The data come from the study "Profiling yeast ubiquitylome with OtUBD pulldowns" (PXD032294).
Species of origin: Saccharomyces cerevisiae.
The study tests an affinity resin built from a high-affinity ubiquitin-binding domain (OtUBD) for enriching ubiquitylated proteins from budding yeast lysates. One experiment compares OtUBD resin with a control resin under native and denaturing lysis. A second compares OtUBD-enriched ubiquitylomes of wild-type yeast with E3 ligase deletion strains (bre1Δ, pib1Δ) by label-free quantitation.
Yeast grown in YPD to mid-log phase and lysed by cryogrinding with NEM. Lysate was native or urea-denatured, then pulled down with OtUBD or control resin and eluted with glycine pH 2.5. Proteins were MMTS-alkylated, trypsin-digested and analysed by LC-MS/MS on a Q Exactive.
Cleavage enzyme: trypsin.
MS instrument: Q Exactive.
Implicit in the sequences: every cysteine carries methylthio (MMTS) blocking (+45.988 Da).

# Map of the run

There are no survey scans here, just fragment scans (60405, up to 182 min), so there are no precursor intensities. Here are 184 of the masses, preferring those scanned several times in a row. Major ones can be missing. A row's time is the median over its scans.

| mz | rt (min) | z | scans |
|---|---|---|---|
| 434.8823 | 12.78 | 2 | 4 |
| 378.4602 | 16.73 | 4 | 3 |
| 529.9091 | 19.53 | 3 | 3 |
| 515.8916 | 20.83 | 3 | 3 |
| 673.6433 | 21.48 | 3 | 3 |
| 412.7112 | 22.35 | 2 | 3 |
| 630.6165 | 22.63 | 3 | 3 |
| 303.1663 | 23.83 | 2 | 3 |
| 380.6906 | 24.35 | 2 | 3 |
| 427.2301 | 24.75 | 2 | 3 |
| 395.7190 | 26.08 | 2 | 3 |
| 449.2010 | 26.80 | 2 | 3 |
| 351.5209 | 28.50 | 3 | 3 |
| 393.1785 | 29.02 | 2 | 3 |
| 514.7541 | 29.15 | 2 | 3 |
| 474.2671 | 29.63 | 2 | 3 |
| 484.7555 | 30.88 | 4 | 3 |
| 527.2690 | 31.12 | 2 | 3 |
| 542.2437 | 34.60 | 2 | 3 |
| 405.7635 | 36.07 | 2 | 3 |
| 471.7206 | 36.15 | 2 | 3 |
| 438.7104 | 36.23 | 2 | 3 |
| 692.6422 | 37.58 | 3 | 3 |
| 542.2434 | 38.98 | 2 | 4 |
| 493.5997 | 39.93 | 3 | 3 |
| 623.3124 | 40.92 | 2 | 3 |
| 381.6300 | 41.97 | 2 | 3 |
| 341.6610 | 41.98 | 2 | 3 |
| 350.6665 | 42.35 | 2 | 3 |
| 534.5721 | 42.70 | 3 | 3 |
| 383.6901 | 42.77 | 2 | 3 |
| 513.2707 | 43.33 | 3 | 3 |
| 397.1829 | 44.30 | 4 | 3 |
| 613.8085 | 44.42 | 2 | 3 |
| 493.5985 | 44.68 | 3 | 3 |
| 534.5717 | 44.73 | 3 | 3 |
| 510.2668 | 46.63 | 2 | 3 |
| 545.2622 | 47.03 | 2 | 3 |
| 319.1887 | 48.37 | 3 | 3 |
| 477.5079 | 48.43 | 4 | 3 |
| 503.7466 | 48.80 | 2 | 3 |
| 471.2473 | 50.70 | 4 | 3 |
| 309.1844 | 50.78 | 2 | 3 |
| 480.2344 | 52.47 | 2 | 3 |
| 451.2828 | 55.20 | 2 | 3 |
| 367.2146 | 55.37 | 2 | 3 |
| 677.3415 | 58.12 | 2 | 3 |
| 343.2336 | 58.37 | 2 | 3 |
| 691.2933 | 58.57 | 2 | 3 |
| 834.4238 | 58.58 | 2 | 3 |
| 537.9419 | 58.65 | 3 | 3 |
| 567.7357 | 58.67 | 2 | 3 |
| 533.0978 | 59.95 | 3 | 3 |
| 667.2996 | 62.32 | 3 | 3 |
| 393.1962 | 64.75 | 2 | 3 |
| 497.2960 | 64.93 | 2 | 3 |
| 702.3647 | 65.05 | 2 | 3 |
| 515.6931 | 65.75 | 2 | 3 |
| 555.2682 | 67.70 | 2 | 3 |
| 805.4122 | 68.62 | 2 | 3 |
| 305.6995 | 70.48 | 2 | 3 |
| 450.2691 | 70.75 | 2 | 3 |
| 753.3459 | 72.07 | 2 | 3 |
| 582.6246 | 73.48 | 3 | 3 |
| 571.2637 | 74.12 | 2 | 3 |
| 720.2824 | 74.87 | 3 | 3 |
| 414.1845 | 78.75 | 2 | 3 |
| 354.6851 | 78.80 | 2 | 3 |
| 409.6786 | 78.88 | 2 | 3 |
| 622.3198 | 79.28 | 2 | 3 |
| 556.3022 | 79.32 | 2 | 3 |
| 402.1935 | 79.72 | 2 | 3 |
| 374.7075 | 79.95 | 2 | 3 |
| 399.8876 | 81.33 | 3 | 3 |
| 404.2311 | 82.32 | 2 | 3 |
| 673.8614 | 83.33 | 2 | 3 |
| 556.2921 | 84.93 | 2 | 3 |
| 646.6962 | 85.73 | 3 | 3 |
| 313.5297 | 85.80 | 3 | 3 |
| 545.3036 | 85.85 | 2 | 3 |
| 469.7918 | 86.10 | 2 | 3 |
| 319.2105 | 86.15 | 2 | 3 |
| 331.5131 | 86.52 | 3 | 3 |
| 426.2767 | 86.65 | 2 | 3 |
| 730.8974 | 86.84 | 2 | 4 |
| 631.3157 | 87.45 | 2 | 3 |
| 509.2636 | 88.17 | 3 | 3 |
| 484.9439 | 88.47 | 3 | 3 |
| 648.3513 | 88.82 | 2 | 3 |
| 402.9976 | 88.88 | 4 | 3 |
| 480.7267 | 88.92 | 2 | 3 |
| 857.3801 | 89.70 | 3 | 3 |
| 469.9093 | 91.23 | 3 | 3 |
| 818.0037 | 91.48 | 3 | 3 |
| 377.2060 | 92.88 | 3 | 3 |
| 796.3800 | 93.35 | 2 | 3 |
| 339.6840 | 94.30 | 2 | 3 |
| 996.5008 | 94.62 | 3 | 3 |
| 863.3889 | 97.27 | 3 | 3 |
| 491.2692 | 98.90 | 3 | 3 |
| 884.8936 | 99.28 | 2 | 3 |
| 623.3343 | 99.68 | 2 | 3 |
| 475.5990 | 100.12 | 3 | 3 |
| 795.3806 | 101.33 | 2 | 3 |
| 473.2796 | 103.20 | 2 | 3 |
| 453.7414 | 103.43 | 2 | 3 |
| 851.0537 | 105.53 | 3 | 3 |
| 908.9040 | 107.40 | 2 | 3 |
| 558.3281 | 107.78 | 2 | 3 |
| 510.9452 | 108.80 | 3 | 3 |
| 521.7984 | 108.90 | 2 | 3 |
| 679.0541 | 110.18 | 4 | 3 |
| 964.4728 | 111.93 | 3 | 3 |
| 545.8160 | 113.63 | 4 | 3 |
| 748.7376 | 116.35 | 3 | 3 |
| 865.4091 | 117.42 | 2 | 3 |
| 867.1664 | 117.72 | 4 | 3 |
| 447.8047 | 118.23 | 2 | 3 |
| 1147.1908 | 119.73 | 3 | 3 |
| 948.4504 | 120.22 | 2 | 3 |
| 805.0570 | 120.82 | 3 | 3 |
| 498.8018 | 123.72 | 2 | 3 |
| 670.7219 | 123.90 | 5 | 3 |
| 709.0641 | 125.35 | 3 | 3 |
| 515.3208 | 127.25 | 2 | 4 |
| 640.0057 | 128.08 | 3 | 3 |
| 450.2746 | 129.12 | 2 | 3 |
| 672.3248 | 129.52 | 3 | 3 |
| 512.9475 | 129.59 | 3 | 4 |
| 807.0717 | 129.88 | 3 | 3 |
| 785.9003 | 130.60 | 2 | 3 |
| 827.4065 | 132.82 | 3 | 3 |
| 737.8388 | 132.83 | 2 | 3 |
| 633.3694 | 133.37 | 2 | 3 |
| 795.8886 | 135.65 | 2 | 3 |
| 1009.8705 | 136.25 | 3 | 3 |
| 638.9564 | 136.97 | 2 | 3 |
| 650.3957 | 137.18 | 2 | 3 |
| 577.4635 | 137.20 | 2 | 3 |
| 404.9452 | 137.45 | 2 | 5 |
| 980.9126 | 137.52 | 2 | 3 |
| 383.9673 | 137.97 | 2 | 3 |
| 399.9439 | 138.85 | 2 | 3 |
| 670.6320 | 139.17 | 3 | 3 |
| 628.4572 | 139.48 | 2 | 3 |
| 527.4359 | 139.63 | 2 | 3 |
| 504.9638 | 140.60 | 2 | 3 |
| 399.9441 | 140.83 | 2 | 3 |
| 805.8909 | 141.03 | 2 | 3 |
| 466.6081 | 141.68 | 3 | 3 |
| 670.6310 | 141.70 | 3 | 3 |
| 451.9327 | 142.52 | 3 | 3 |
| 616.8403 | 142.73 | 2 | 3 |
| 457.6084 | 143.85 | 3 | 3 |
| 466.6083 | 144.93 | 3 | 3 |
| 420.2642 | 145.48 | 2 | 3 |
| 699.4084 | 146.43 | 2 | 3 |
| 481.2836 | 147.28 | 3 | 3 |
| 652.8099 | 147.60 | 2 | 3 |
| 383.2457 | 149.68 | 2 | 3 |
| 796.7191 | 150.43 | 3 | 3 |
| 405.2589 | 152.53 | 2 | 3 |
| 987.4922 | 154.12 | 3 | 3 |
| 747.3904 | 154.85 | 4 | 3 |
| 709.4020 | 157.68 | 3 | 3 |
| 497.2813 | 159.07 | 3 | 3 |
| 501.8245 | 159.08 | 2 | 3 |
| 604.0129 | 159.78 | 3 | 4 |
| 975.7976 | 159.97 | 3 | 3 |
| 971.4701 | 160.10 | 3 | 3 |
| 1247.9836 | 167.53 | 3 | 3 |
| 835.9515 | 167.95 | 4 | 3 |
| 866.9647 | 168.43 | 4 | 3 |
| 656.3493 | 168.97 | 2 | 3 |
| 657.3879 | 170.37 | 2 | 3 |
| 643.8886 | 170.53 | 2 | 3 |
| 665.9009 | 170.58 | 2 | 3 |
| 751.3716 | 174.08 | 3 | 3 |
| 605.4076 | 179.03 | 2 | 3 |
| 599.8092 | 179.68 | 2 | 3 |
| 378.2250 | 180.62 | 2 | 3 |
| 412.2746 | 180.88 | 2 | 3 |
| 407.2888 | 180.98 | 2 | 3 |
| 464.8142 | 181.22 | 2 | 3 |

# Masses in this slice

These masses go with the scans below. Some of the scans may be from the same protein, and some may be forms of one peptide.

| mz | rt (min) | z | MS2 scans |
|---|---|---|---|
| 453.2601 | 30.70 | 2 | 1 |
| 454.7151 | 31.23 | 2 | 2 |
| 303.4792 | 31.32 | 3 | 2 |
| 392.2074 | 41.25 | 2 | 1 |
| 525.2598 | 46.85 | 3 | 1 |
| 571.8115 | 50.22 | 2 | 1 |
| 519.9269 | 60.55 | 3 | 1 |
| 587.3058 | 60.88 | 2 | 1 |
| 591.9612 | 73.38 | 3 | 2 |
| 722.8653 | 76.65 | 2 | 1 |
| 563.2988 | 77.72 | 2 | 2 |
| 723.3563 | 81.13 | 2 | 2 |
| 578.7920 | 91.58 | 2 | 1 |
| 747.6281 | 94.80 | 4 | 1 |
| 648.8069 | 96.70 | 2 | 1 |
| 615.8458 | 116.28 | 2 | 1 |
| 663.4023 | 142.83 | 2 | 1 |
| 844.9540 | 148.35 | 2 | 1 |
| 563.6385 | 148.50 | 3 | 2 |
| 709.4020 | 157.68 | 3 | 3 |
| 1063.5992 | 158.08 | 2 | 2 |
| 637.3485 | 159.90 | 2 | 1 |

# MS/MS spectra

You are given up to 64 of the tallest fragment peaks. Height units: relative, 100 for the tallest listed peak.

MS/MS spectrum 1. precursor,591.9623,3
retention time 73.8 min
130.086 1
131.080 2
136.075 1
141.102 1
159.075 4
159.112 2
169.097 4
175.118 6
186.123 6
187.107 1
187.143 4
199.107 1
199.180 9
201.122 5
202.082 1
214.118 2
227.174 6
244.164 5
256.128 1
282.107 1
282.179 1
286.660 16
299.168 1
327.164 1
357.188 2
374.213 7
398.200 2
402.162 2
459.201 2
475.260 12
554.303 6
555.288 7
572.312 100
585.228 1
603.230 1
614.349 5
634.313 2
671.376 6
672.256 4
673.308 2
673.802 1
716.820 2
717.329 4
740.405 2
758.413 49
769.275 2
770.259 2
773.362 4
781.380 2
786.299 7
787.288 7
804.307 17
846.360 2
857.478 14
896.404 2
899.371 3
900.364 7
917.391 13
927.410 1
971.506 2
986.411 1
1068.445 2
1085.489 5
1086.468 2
Fragment annotation:
y1 175.12
y4 374.21
y5 475.26
y6 572.31
y6^2 286.66
y7 671.38
y8 758.41
y9 857.48
b2 159.08
b5 402.16
b7 603.23
b9 804.31
b10 917.39
y4-NH3 357.19
y6-H2O 554.30
y6-NH3 555.29
y8-H2O 740.41
b7-H2O 585.23
b8-H2O 672.26
b9-H2O 786.30
b9-NH3 787.29
b10-NH3 900.36
b12-H2O 1085.49
b12-NH3 1086.47
a2 131.08
internal-VS-CO 159.11
internal-VS-H2O 169.10
internal-VS 187.11
internal-PT 199.11
internal-SN 202.08
internal-PTG 256.13
internal-PTGA 327.16
internal-PTGAA 398.20
Matches:
  ASN(+0.98)GASNSNIVSVPTGAAR (confidence 95%)

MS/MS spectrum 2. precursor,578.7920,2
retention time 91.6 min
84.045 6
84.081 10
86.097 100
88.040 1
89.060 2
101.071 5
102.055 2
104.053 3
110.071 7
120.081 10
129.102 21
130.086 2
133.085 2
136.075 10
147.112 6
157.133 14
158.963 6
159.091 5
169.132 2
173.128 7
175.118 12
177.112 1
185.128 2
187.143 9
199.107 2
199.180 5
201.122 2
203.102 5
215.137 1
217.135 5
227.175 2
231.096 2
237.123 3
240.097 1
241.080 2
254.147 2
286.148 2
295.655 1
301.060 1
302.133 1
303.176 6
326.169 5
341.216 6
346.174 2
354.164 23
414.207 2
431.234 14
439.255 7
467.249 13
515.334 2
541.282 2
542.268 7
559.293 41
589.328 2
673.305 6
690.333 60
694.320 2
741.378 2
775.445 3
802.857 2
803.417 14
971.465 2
Fragment annotation:
y1 175.12
y2 303.18
y3 431.23
y4 559.29
y5 690.33
y6 803.42
b2 241.08
b3 354.16
b4 467.25
y2-NH3 286.15
y3-NH3 414.21
y4-H2O 541.28
y4-NH3 542.27
y5-NH3 673.31
a1 84.05
a3 326.17
a4 439.26
internal-LL-CO 199.18
internal-LL 227.18
Imm-L/I 86.10
Imm-Q 101.07
Imm-E 102.06
Imm-M 104.05
Matches:
  (-17.03)-QELLMQQQR (confidence 99%)

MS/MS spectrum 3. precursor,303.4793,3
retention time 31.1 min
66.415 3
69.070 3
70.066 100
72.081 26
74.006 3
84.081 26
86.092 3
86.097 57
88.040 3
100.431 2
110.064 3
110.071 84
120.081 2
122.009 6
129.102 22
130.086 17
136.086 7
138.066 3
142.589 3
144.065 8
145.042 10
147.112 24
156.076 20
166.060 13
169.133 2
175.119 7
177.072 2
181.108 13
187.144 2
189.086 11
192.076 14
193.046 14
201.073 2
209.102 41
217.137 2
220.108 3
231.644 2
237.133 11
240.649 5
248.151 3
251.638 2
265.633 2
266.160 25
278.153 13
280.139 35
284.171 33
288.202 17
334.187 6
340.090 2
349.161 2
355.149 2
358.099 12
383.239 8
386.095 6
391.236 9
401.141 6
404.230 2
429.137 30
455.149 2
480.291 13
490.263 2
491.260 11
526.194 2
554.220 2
Fragment annotation:
y1 147.11
y2 284.17
y2^2 142.59
y3 383.24
y4 480.29
y4^2 240.65
b2 209.10
b3 280.14
b4 429.14
y1-H2O 129.10
y1-NH3 130.09
y2-H2O 266.16
a2 181.11
a4 401.14
internal-VH 237.13
internal-PVH 334.19
internal-HAC 358.10
internal-HACP 455.15
Imm-P 70.07
Imm-V 72.08
Imm-K-NH3 84.08
Imm-H 110.07
Matches:
  AHACPVHK (confidence 99%)

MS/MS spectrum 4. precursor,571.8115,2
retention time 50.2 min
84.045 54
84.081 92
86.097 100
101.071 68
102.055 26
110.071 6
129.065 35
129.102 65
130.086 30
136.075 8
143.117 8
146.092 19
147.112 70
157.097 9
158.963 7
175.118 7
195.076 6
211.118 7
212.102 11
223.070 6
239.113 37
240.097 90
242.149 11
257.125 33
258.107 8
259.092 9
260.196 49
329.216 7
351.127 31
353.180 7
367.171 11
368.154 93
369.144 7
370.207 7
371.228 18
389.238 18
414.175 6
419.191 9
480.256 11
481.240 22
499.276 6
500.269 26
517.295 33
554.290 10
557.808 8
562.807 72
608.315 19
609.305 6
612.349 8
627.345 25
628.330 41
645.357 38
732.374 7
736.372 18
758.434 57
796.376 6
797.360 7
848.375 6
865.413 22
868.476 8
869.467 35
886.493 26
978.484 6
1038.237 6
Fragment annotation:
y1 147.11
y2 260.20
y3 389.24
y4 517.30
y5 645.36
y6 758.43
y7 886.49
b2 257.13
y1-H2O 129.10
y1-NH3 130.09
y3-H2O 371.23
y4-NH3 500.27
y5-H2O 627.35
y5-NH3 628.33
y7-H2O 868.48
y7-NH3 869.47
b2-H2O 239.11
b2-NH3 240.10
b3-H2O 367.17
b3-NH3 368.15
b4-H2O 480.26
b4-NH3 481.24
b5-H2O 608.32
b6-H2O 736.37
b7-H2O 865.41
a1 101.07
p-H2O^2 562.81
internal-QL 242.15
internal-QE 258.11
internal-QQL 370.21
Imm-E-H2O 84.05
Imm-K-NH3 84.08
Imm-L/I 86.10
Imm-E 102.06
Matches:
  QQQLQQELK (confidence 99%)

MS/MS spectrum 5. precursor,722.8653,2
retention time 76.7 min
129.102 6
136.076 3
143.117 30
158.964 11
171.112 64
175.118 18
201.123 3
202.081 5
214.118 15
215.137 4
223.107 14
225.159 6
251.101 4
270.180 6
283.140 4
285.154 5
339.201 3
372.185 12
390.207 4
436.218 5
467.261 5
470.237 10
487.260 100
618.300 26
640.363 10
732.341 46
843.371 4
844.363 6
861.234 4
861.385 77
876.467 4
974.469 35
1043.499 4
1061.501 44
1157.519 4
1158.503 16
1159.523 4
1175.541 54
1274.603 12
Fragment annotation:
y1 175.12
y3 390.21
y4 487.26
y5 618.30
y6 732.34
y7 861.39
y8 974.47
y9 1061.50
y10 1175.54
y11 1274.60
b2 171.11
b3 270.18
y4-NH3 470.24
y7-H2O 843.37
y7-NH3 844.36
y9-H2O 1043.50
a2 143.12
internal-SL 201.12
internal-NS 202.08
internal-VN 214.12
internal-AVN 285.15
internal-AVNS 372.19
Matches:
  VAVNSLENMPSQR (confidence 99%)

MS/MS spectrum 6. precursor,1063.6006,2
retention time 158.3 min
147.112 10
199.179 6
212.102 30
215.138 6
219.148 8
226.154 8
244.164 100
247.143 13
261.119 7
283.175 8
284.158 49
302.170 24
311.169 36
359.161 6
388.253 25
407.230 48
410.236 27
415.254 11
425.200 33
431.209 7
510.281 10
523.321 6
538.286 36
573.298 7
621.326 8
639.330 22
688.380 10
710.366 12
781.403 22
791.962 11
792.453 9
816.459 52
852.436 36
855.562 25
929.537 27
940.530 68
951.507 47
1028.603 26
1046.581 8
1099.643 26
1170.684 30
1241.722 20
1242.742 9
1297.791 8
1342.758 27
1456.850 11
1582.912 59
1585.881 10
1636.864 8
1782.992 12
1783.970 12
Fragment annotation:
y1 147.11
y2 244.16
y3 407.23
y7 816.46
y8 929.54
y9 1028.60
y10 1099.64
y11 1170.68
y12 1241.72
y13 1342.76
y17 1782.99
y18^2 940.53
b2 247.14
y2-H2O 226.15
a2 219.15
internal-PN 212.10
internal-LT 215.14
internal-PNV 311.17
internal-PNVV 410.24
internal-PPTE 425.20
internal-PPTEL 538.29
internal-PNVVY 573.30
internal-PPTELT 639.33
Matches:
  VFPPTELTAAAVLPNVVYPK (confidence 99%)

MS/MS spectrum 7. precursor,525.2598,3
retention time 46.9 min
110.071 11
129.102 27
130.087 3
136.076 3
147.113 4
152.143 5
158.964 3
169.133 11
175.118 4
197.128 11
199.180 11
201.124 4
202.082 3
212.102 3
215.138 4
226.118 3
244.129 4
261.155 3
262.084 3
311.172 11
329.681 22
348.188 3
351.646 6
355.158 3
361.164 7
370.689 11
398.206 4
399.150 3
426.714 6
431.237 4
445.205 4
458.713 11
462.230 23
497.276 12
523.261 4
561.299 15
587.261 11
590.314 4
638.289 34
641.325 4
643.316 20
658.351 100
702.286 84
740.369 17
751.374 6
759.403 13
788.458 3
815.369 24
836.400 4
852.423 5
Fragment annotation:
y1 147.11
y2 261.16
y3 348.19
y4 462.23
y5 561.30
y6 658.35
y6^2 329.68
y7 759.40
b3 361.16
b5 587.26
b6 702.29
b6^2 351.65
b7 815.37
b8^2 458.71
y1-H2O 129.10
y1-NH3 130.09
y2-NH3 244.13
y4-NH3 445.21
y6-NH3 641.33
b5-CH4SO 523.26
b6-CH4SO 638.29
b7-CH4SO 751.37
b8-CH4SO 852.42
internal-PV-CO 169.13
internal-PV 197.13
internal-NS 202.08
internal-IT 215.14
internal-PVN 311.17
internal-PVNS 398.21
internal-GPED 399.15
Matches:
  RM(+15.99)GPEDITPVNSNK (confidence 99%)

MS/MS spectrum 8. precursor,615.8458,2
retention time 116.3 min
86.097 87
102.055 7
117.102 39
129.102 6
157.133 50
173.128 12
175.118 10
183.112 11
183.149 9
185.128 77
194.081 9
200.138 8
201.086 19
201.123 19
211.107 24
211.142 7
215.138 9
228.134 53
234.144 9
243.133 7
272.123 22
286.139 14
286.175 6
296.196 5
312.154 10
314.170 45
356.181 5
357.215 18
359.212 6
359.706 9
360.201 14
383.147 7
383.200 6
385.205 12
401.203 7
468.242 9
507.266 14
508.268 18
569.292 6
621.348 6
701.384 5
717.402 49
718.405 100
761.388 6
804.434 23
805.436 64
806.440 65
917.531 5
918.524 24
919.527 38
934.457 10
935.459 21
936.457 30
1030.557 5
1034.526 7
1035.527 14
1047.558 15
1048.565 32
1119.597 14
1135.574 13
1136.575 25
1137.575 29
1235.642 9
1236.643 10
Fragment annotation:
y1 175.12
y3 360.20
y4 507.27
y6 717.40
y7 804.43
b2 185.13
b3 314.17
a2 157.13
a3 286.18
internal-AELS 401.20
Imm-L/I 86.10
Imm-E 102.06
Matches:
  LAELSPIFANR (confidence 99%)

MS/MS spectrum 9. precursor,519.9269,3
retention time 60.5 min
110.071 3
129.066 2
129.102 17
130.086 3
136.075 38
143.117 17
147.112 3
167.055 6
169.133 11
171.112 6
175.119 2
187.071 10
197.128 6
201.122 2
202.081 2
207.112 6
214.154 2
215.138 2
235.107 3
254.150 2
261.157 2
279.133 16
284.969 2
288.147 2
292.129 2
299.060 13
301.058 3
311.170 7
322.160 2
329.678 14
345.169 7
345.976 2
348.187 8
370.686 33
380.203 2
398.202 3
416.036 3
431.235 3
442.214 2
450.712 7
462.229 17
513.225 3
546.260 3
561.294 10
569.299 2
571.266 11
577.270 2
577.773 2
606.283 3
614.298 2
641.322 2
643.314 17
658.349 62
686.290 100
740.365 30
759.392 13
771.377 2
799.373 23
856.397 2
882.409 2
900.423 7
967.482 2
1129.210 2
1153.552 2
Relative to scan 7, this peptide measures about 16.00 Da lighter. Recurring here: scan 7's y1, y2, y3, y4, y5, y6, y6^2 and y7. Moved by the same mass, divided by the ion's charge: that scan's b3 to 345.17, b5 to 571.27, b6 to 686.29, b7 to 799.37, b8^2 to 450.71.
Fragment annotation:
y1 147.11
y2 261.16
y3 348.19
y4 462.23
y5 561.29
y6 658.35
y6^2 329.68
y7 759.39
y7^2 380.20
b2 288.15
b3 345.17
b4 442.21
b5 571.27
b6 686.29
b7 799.37
b8 900.42
b8^2 450.71
y1-H2O 129.10
y1-NH3 130.09
y6-NH3 641.32
b8-H2O 882.41
a7 771.38
internal-PV-CO 169.13
internal-PV 197.13
internal-NS 202.08
internal-IT 215.14
internal-PVN 311.17
internal-PVNS 398.20
Matches:
  RMGPEDITPVNSNK (confidence 99%)

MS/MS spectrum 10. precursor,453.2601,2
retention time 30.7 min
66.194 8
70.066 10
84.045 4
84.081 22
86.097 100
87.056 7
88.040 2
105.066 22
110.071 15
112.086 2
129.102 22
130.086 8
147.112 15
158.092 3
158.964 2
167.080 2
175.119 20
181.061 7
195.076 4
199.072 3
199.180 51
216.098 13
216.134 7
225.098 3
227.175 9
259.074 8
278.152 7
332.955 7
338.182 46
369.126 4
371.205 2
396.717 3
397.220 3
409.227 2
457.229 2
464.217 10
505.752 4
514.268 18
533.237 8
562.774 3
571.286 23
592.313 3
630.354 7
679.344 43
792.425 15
Fragment annotation:
y1 147.11
y2 278.15
y4 464.22
y5 592.31
y6 679.34
y7 792.43
y7^2 396.72
b2 227.18
y1-H2O 129.10
y1-NH3 130.09
b7-H2O^2 371.21
a2 199.18
internal-SK 216.13
Imm-E-H2O 84.05
Imm-K-NH3 84.08
Imm-L/I 86.10
Matches:
  IISKGEMK (confidence 99%)

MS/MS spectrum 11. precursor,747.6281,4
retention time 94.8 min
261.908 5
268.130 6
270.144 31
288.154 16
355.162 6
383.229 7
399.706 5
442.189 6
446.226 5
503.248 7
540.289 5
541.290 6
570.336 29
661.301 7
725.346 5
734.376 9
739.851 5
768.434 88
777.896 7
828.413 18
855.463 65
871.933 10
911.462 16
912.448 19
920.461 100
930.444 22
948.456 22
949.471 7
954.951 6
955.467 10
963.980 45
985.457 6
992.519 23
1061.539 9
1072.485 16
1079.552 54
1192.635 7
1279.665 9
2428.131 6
Fragment annotation:
y5 570.34
y7 768.43
y8 855.46
y9 992.52
y10 1079.55
y10^2 540.29
y11 1192.64
y12 1279.67
y14^2 734.38
y15^2 777.90
y16^2 828.41
y17^2 871.93
y18^2 920.46
y19^2 963.98
b3 288.15
b10 948.46
b11 1061.54
y18-H2O^2 911.46
y19-NH3^2 955.47
b3-H2O 270.14
b4-H2O 383.23
b6-H2O 541.29
b10-H2O 930.44
Matches:
  LSSLSASTSNISPSTSSTSISHSPTPANLR (confidence 99%)

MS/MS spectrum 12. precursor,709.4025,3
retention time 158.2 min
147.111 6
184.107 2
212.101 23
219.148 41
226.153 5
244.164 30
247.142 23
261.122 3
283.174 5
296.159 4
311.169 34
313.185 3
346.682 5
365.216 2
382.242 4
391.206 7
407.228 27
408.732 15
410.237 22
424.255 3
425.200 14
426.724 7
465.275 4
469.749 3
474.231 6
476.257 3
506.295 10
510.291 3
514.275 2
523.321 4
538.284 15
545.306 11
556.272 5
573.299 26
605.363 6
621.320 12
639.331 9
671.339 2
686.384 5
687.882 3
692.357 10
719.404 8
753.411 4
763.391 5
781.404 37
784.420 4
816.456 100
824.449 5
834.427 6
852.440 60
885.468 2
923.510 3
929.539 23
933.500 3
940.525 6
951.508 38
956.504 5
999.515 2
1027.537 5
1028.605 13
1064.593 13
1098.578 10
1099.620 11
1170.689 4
The same neutral mass as scan 6, in a different charge state and at about the same time. The peaks in common include that scan's y1, y2, y3, y7, y8, y9, y11 and y18^2.
Fragment annotation:
y1 147.11
y2 244.16
y3 407.23
y4 506.30
y5 605.36
y6 719.40
y7 816.46
y7^2 408.73
y8 929.54
y8^2 465.28
y9 1028.61
y11 1170.69
y18^2 940.53
b2 247.14
b6 671.34
b7 784.42
b8 885.47
b9 956.50
b10 1027.54
b11 1098.58
y2-H2O 226.15
a2 219.15
internal-PN-CO 184.11
internal-PN 212.10
internal-YP 261.12
internal-PPT 296.16
internal-PNV 311.17
internal-NVV 313.19
internal-PNVV 410.24
internal-VLPN 424.26
internal-PPTE 425.20
internal-PPTEL 538.28
internal-PNVVY 573.30
internal-PPTELT 639.33
Matches:
  VFPPTELTAAAVLPNVVYPK (confidence 99%)

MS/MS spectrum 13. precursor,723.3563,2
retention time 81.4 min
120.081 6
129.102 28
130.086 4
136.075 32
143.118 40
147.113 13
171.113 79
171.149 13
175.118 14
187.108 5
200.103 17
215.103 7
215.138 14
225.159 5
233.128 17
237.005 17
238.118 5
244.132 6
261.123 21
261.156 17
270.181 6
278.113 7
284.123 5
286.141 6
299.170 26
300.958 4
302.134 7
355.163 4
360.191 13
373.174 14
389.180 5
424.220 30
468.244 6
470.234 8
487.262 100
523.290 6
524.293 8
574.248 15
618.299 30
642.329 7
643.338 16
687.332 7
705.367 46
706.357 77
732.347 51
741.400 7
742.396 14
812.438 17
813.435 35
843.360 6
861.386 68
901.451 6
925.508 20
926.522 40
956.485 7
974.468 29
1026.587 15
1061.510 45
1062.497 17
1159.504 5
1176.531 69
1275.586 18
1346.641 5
Against scan 5, the neutral mass is about 0.98 Da heavier. Recurring here: scan 5's b3, y1, y4, y5, y6, y7, y8 and y9. Moved by the same mass: that scan's y10 to 1176.53, y11 to 1275.59.
Fragment annotation:
y1 175.12
y4 487.26
y5 618.30
y6 732.35
y7 861.39
y8 974.47
y9 1061.51
y10 1176.53
y11 1275.59
y12 1346.64
b2 171.11
b3 270.18
y4-NH3 470.23
y10-NH3 1159.50
a2 143.12
internal-VN(+0.98)-CO 187.11
internal-VN(+0.98) 215.10
internal-VN(+0.98)S-H2O 284.12
internal-AVN(+0.98) 286.14
internal-VN(+0.98)S 302.13
internal-AVN(+0.98)S 373.17
Matches:
  VAVN(+0.98)SLENMPSQR (confidence 98%)

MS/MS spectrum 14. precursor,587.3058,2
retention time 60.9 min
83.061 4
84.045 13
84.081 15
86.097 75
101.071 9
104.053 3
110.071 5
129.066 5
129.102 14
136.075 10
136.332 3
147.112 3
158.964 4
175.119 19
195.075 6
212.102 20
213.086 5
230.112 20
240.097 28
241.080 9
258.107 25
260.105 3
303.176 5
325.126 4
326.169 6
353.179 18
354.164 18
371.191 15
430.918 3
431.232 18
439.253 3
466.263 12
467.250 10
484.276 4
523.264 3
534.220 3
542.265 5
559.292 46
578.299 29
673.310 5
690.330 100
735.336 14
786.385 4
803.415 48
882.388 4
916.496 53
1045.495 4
Against scan 2, this peptide measures about 17.03 Da heavier. The peaks in common include scan 2's y1, y2, y3, y4, y5 and y6. Moved by the same mass: that scan's b2 to 258.11, b3 to 371.19, b4 to 484.28.
Fragment annotation:
y1 175.12
y2 303.18
y3 431.23
y4 559.29
y5 690.33
y6 803.42
y7 916.50
b2 258.11
b3 371.19
b4 484.28
y4-NH3 542.27
y5-NH3 673.31
y6-NH3 786.39
b2-H2O 240.10
b2-NH3 241.08
b3-H2O 353.18
b3-NH3 354.16
b4-H2O 466.26
b4-NH3 467.25
a1 101.07
a2 230.11
p-H2O^2 578.30
internal-MQ 260.11
Imm-E-H2O 84.05
Imm-L/I 86.10
Imm-M 104.05
Matches:
  QELLMQQQR (confidence 99%)

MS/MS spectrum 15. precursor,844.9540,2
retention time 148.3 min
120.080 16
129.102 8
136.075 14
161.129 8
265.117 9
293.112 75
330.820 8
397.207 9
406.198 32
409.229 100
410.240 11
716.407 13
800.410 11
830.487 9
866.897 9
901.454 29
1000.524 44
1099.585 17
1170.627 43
Fragment annotation:
y3 409.23
y6 800.41
y7 901.45
y8 1000.52
y9 1099.59
y10 1170.63
b2 293.11
b3 406.20
a2 265.12
Imm-Y 136.08
Matches:
  YELIAVVTYIDPHR (confidence 99%)

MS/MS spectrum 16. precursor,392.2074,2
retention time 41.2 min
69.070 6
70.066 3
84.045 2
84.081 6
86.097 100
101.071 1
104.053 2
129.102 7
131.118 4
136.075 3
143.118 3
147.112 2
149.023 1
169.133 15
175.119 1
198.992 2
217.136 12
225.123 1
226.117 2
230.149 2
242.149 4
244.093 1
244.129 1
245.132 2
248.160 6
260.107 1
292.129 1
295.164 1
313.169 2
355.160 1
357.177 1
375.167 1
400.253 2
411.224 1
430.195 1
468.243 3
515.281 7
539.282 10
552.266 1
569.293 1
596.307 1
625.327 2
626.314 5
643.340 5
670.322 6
Fragment annotation:
y1 147.11
y2 248.16
y3 411.22
y4 468.24
y5 539.28
y6 670.32
b2 245.13
y1-H2O 129.10
y2-H2O 230.15
a2 217.14
internal-MAG 260.11
internal-AGY 292.13
Imm-K-NH3 84.08
Imm-L/I 86.10
Imm-M 104.05
Imm-Y 136.08
Matches:
  IMAGYTK (confidence 99%)

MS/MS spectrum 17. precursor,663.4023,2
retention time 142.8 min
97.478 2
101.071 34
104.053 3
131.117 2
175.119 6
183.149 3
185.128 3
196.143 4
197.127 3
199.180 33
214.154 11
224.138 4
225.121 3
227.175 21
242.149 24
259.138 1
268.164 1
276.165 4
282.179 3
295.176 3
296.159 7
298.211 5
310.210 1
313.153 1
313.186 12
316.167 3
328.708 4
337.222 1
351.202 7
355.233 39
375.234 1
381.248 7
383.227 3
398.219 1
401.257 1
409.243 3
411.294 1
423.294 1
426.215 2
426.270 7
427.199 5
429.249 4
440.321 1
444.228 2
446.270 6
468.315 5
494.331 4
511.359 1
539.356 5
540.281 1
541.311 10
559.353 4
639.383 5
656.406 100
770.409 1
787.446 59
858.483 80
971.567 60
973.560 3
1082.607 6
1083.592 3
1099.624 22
Fragment annotation:
y1 175.12
y2 276.17
y3 375.23
y4 446.27
y5 559.35
y6 656.41
y6^2 328.71
y7 787.45
y8 858.48
y9 971.57
y10 1099.62
b2 227.18
b3 355.23
b4 468.32
b5 539.36
y2-NH3 259.14
y4-NH3 429.25
y6-NH3 639.38
y10-NH3 1082.61
y10-H2O^2 541.31
b3-H2O 337.22
a2 199.18
a4 440.32
a5 511.36
internal-LA 185.13
internal-LQ-CO 214.15
internal-LQ 242.15
internal-PIA 282.18
internal-QLA 313.19
internal-LAM 316.17
internal-PIAV 381.25
internal-LQLA 426.27
internal-QLAM 444.23
Imm-Q 101.07
Imm-M 104.05
Matches:
  LLQLAMPIAVTR (confidence 99%)

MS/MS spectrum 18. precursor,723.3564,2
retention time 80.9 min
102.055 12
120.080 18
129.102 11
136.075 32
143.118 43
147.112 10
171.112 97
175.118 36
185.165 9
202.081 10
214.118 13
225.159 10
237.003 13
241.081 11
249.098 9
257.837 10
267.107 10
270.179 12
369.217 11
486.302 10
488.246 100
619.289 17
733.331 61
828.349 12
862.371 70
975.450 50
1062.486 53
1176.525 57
The same precursor as scan 13. A modification may sit on another residue here, which would move the fragments between the two sites. Recurring here: scan 13's b2, b3, y1 and y10.
Fragment annotation:
y1 175.12
y4 488.25
y5 619.29
y6 733.33
y7 862.37
y8 975.45
y9 1062.49
y10 1176.53
b2 171.11
b3 270.18
a2 143.12
internal-NS 202.08
internal-VN 214.12
Imm-E 102.06
Matches:
  VAVNSLENMPSQ(+0.98)R (confidence 95%)

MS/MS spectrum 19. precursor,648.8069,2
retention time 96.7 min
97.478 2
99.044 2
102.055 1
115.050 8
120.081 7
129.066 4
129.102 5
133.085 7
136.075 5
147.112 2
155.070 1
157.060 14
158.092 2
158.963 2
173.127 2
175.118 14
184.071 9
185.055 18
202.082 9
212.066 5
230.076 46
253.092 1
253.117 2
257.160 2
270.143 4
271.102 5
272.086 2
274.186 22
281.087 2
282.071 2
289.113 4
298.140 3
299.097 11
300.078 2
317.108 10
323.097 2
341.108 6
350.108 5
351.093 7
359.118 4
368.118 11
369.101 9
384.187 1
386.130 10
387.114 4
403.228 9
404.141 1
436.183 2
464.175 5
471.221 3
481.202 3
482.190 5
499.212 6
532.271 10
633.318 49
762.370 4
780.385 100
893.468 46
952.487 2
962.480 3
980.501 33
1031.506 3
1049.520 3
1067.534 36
Fragment annotation:
y1 175.12
y2 274.19
y3 403.23
y4 532.27
y5 633.32
y6 780.39
y7 893.47
y8 980.50
y9 1067.53
b2 230.08
b3 317.11
b4 404.14
y1-NH3 158.09
y2-NH3 257.16
y6-H2O 762.37
y9-H2O 1049.52
b2-H2O 212.07
b3-H2O 299.10
b3-NH3 300.08
b4-H2O 386.13
b4-NH3 387.11
b5-H2O 499.21
a2 202.08
a3 289.11
Imm-E 102.06
Imm-F 120.08
Matches:
  NN(+0.98)SSLFTEEVR (confidence 70%)
  N(+0.98)NSSLFTEEVR (confidence 30%)
Positional isomers that this scan does not fully resolve.

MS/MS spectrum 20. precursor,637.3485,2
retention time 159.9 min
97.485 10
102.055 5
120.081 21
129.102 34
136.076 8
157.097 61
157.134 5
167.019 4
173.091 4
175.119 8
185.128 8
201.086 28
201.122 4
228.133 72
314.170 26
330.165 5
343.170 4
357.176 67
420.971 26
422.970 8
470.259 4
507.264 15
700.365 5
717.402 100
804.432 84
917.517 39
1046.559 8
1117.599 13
Compared with scan 8, this peptide measures about 43.01 Da heavier. The peaks in common include scan 8's y1, y4, y6 and y7. Moved by the same mass: scan 8's b2 to 228.13, b3 to 357.18.
Fragment annotation:
y1 175.12
y4 507.26
y6 717.40
y7 804.43
y8 917.52
y9 1046.56
y10 1117.60
b1 157.10
b2 228.13
b3 357.18
b4 470.26
y3-NH3 343.17
a1 129.10
internal-AE-CO 173.09
internal-AE 201.09
internal-LS 201.12
internal-AEL 314.17
internal-ELS 330.17
Imm-E 102.06
Imm-F 120.08
Matches:
  (+43.01)-LAELSPIFANR (confidence 90%)

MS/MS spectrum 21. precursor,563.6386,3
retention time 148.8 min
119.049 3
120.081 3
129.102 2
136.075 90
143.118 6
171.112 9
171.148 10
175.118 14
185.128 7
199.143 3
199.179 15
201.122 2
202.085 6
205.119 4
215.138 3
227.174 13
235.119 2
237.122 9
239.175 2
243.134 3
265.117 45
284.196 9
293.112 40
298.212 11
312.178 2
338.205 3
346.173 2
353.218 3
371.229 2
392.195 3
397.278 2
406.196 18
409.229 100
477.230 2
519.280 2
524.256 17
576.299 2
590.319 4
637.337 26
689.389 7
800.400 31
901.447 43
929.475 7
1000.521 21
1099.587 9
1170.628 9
Same neutral mass as scan 15, at another charge and at about the same time. Shared peaks include that scan's b2, b3, y3, y6, y7, y8, y9 and y10.
Fragment annotation:
y1 175.12
y2 312.18
y3 409.23
y3^2 205.12
y4 524.26
y5 637.34
y6 800.40
y7 901.45
y8 1000.52
y9 1099.59
y10 1170.63
b2 293.11
b3 406.20
b4 519.28
b5 590.32
b6 689.39
y6-NH3^2 392.20
a2 265.12
internal-AV-CO 143.12
internal-AV 171.11
internal-VV-CO 171.15
internal-IA 185.13
internal-VV 199.14
internal-LI-CO 199.18
internal-VT 201.12
internal-EL-CO 215.14
internal-LI 227.17
internal-PH 235.12
internal-EL 243.13
internal-IAV 284.20
internal-LIA 298.21
internal-AVVT 371.23
internal-LIAV 397.28
Imm-Y 136.08
Matches:
  YELIAVVTYIDPHR (confidence 99%)

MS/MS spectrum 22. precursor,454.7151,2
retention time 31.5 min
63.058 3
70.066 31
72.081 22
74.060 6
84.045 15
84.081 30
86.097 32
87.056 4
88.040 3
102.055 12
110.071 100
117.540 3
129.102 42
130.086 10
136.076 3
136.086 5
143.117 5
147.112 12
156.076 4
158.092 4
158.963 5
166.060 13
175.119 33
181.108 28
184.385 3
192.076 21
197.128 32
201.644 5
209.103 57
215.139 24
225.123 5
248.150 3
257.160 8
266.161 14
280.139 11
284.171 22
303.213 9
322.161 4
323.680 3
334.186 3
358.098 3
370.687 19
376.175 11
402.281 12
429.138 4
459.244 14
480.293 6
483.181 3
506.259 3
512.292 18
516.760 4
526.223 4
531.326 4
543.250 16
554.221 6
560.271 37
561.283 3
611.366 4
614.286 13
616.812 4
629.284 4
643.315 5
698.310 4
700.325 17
The same neutral mass as scan 3, in a different charge state and at about the same time. Shared peaks include that scan's b2, b3, b4, y1, y2 and y4.
Fragment annotation:
y1 147.11
y2 284.17
y4 480.29
y5 629.28
y6 700.33
b2 209.10
b3 280.14
b4 429.14
y1-H2O 129.10
y1-NH3 130.09
y2-H2O 266.16
a2 181.11
internal-PVH 334.19
internal-HAC 358.10
internal-CPVH 483.18
Imm-P 70.07
Imm-V 72.08
Imm-K-NH3 84.08
Imm-H 110.07
Matches:
  AHACPVHK (confidence 99%)

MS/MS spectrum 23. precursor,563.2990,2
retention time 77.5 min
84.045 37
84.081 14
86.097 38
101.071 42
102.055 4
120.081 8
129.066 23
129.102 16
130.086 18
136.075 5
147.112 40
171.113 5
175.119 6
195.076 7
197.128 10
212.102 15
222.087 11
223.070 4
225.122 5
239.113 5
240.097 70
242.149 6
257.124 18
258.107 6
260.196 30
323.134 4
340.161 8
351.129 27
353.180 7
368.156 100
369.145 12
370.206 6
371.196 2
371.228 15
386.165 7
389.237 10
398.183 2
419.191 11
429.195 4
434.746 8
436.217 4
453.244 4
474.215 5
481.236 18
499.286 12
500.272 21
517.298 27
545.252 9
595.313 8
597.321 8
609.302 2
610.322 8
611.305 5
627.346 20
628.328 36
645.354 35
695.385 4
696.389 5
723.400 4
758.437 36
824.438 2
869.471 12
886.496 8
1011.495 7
Relative to scan 4, the neutral mass is about 17.03 Da lighter. The peaks in common include scan 4's y1, y2, y3, y4, y5, y6 and y7. Shifted by that mass: scan 4's b2 to 240.10.
Fragment annotation:
y1 147.11
y2 260.20
y3 389.24
y4 517.30
y5 645.35
y6 758.44
y7 886.50
b2 240.10
b3 368.16
b4 481.24
b5 609.30
y1-H2O 129.10
y1-NH3 130.09
y3-H2O 371.23
y4-H2O 499.29
y4-NH3 500.27
y5-H2O 627.35
y5-NH3 628.33
y7-NH3 869.47
y7-H2O^2 434.75
b2-H2O 222.09
b2-NH3 223.07
b3-NH3 351.13
a1 84.05
a2 212.10
a3 340.16
a4 453.24
internal-QL 242.15
internal-QQ 257.12
internal-QE 258.11
internal-QQL 370.21
internal-QQE 386.17
Imm-K-NH3 84.08
Imm-L/I 86.10
Imm-Q 101.07
Imm-E 102.06
Matches:
  (-17.03)-QQQLQQELK (confidence 99%)

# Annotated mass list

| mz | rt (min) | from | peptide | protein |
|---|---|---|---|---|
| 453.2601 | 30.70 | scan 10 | IISKGEMK | LDB19 |
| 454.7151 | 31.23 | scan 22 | AHACPVHK | LDB19 |
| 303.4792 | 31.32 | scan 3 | AHACPVHK | LDB19 |
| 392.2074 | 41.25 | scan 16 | IMAGYTK | LDB19 |
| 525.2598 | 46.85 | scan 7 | RM(+15.99)GPEDITPVNSNK | LDB19 |
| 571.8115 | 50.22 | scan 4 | QQQLQQELK | LDB19 |
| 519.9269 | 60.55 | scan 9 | RMGPEDITPVNSNK | LDB19 |
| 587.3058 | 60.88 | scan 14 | QELLMQQQR | LDB19 |
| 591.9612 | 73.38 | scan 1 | ASN(+0.98)GASNSNIVSVPTGAAR | LDB19 |
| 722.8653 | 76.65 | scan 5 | VAVNSLENMPSQR | LDB19 |
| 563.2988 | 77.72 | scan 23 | (-17.03)-QQQLQQELK | LDB19 |
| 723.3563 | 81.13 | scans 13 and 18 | VAVN(+0.98)SLENMPSQR | LDB19 |
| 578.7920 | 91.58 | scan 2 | (-17.03)-QELLMQQQR | LDB19 |
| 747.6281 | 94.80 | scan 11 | LSSLSASTSNISPSTSSTSISHSPTPANLR | LDB19 |
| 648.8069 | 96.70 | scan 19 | NN(+0.98)SSLFTEEVR (site uncertain) | LDB19 |
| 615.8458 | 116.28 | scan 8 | LAELSPIFANR | LDB19 |
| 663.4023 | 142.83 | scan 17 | LLQLAMPIAVTR | LDB19 |
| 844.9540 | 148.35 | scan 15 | YELIAVVTYIDPHR | LDB19 |
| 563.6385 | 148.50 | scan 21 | YELIAVVTYIDPHR | LDB19 |
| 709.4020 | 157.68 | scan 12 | VFPPTELTAAAVLPNVVYPK | LDB19 |
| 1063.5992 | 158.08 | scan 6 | VFPPTELTAAAVLPNVVYPK | LDB19 |
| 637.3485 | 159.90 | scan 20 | (+43.01)-LAELSPIFANR | LDB19 |

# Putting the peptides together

- Scans 1, 2, 3, 4, 5, 6, 7, 8, 9, 10, 11, 12, 13, 14, 15, 16, 17, 18, 19, 20, 21, 22 and 23: 14 peptides of Protein LDB19 (LDB19, Q12502). These scans cover residues 102-138, 223-236, 257-268, 281-300, 336-343, 380-392, 444-452, 455-482, 595-605, 612-625 and 635-653 of its 818 residues.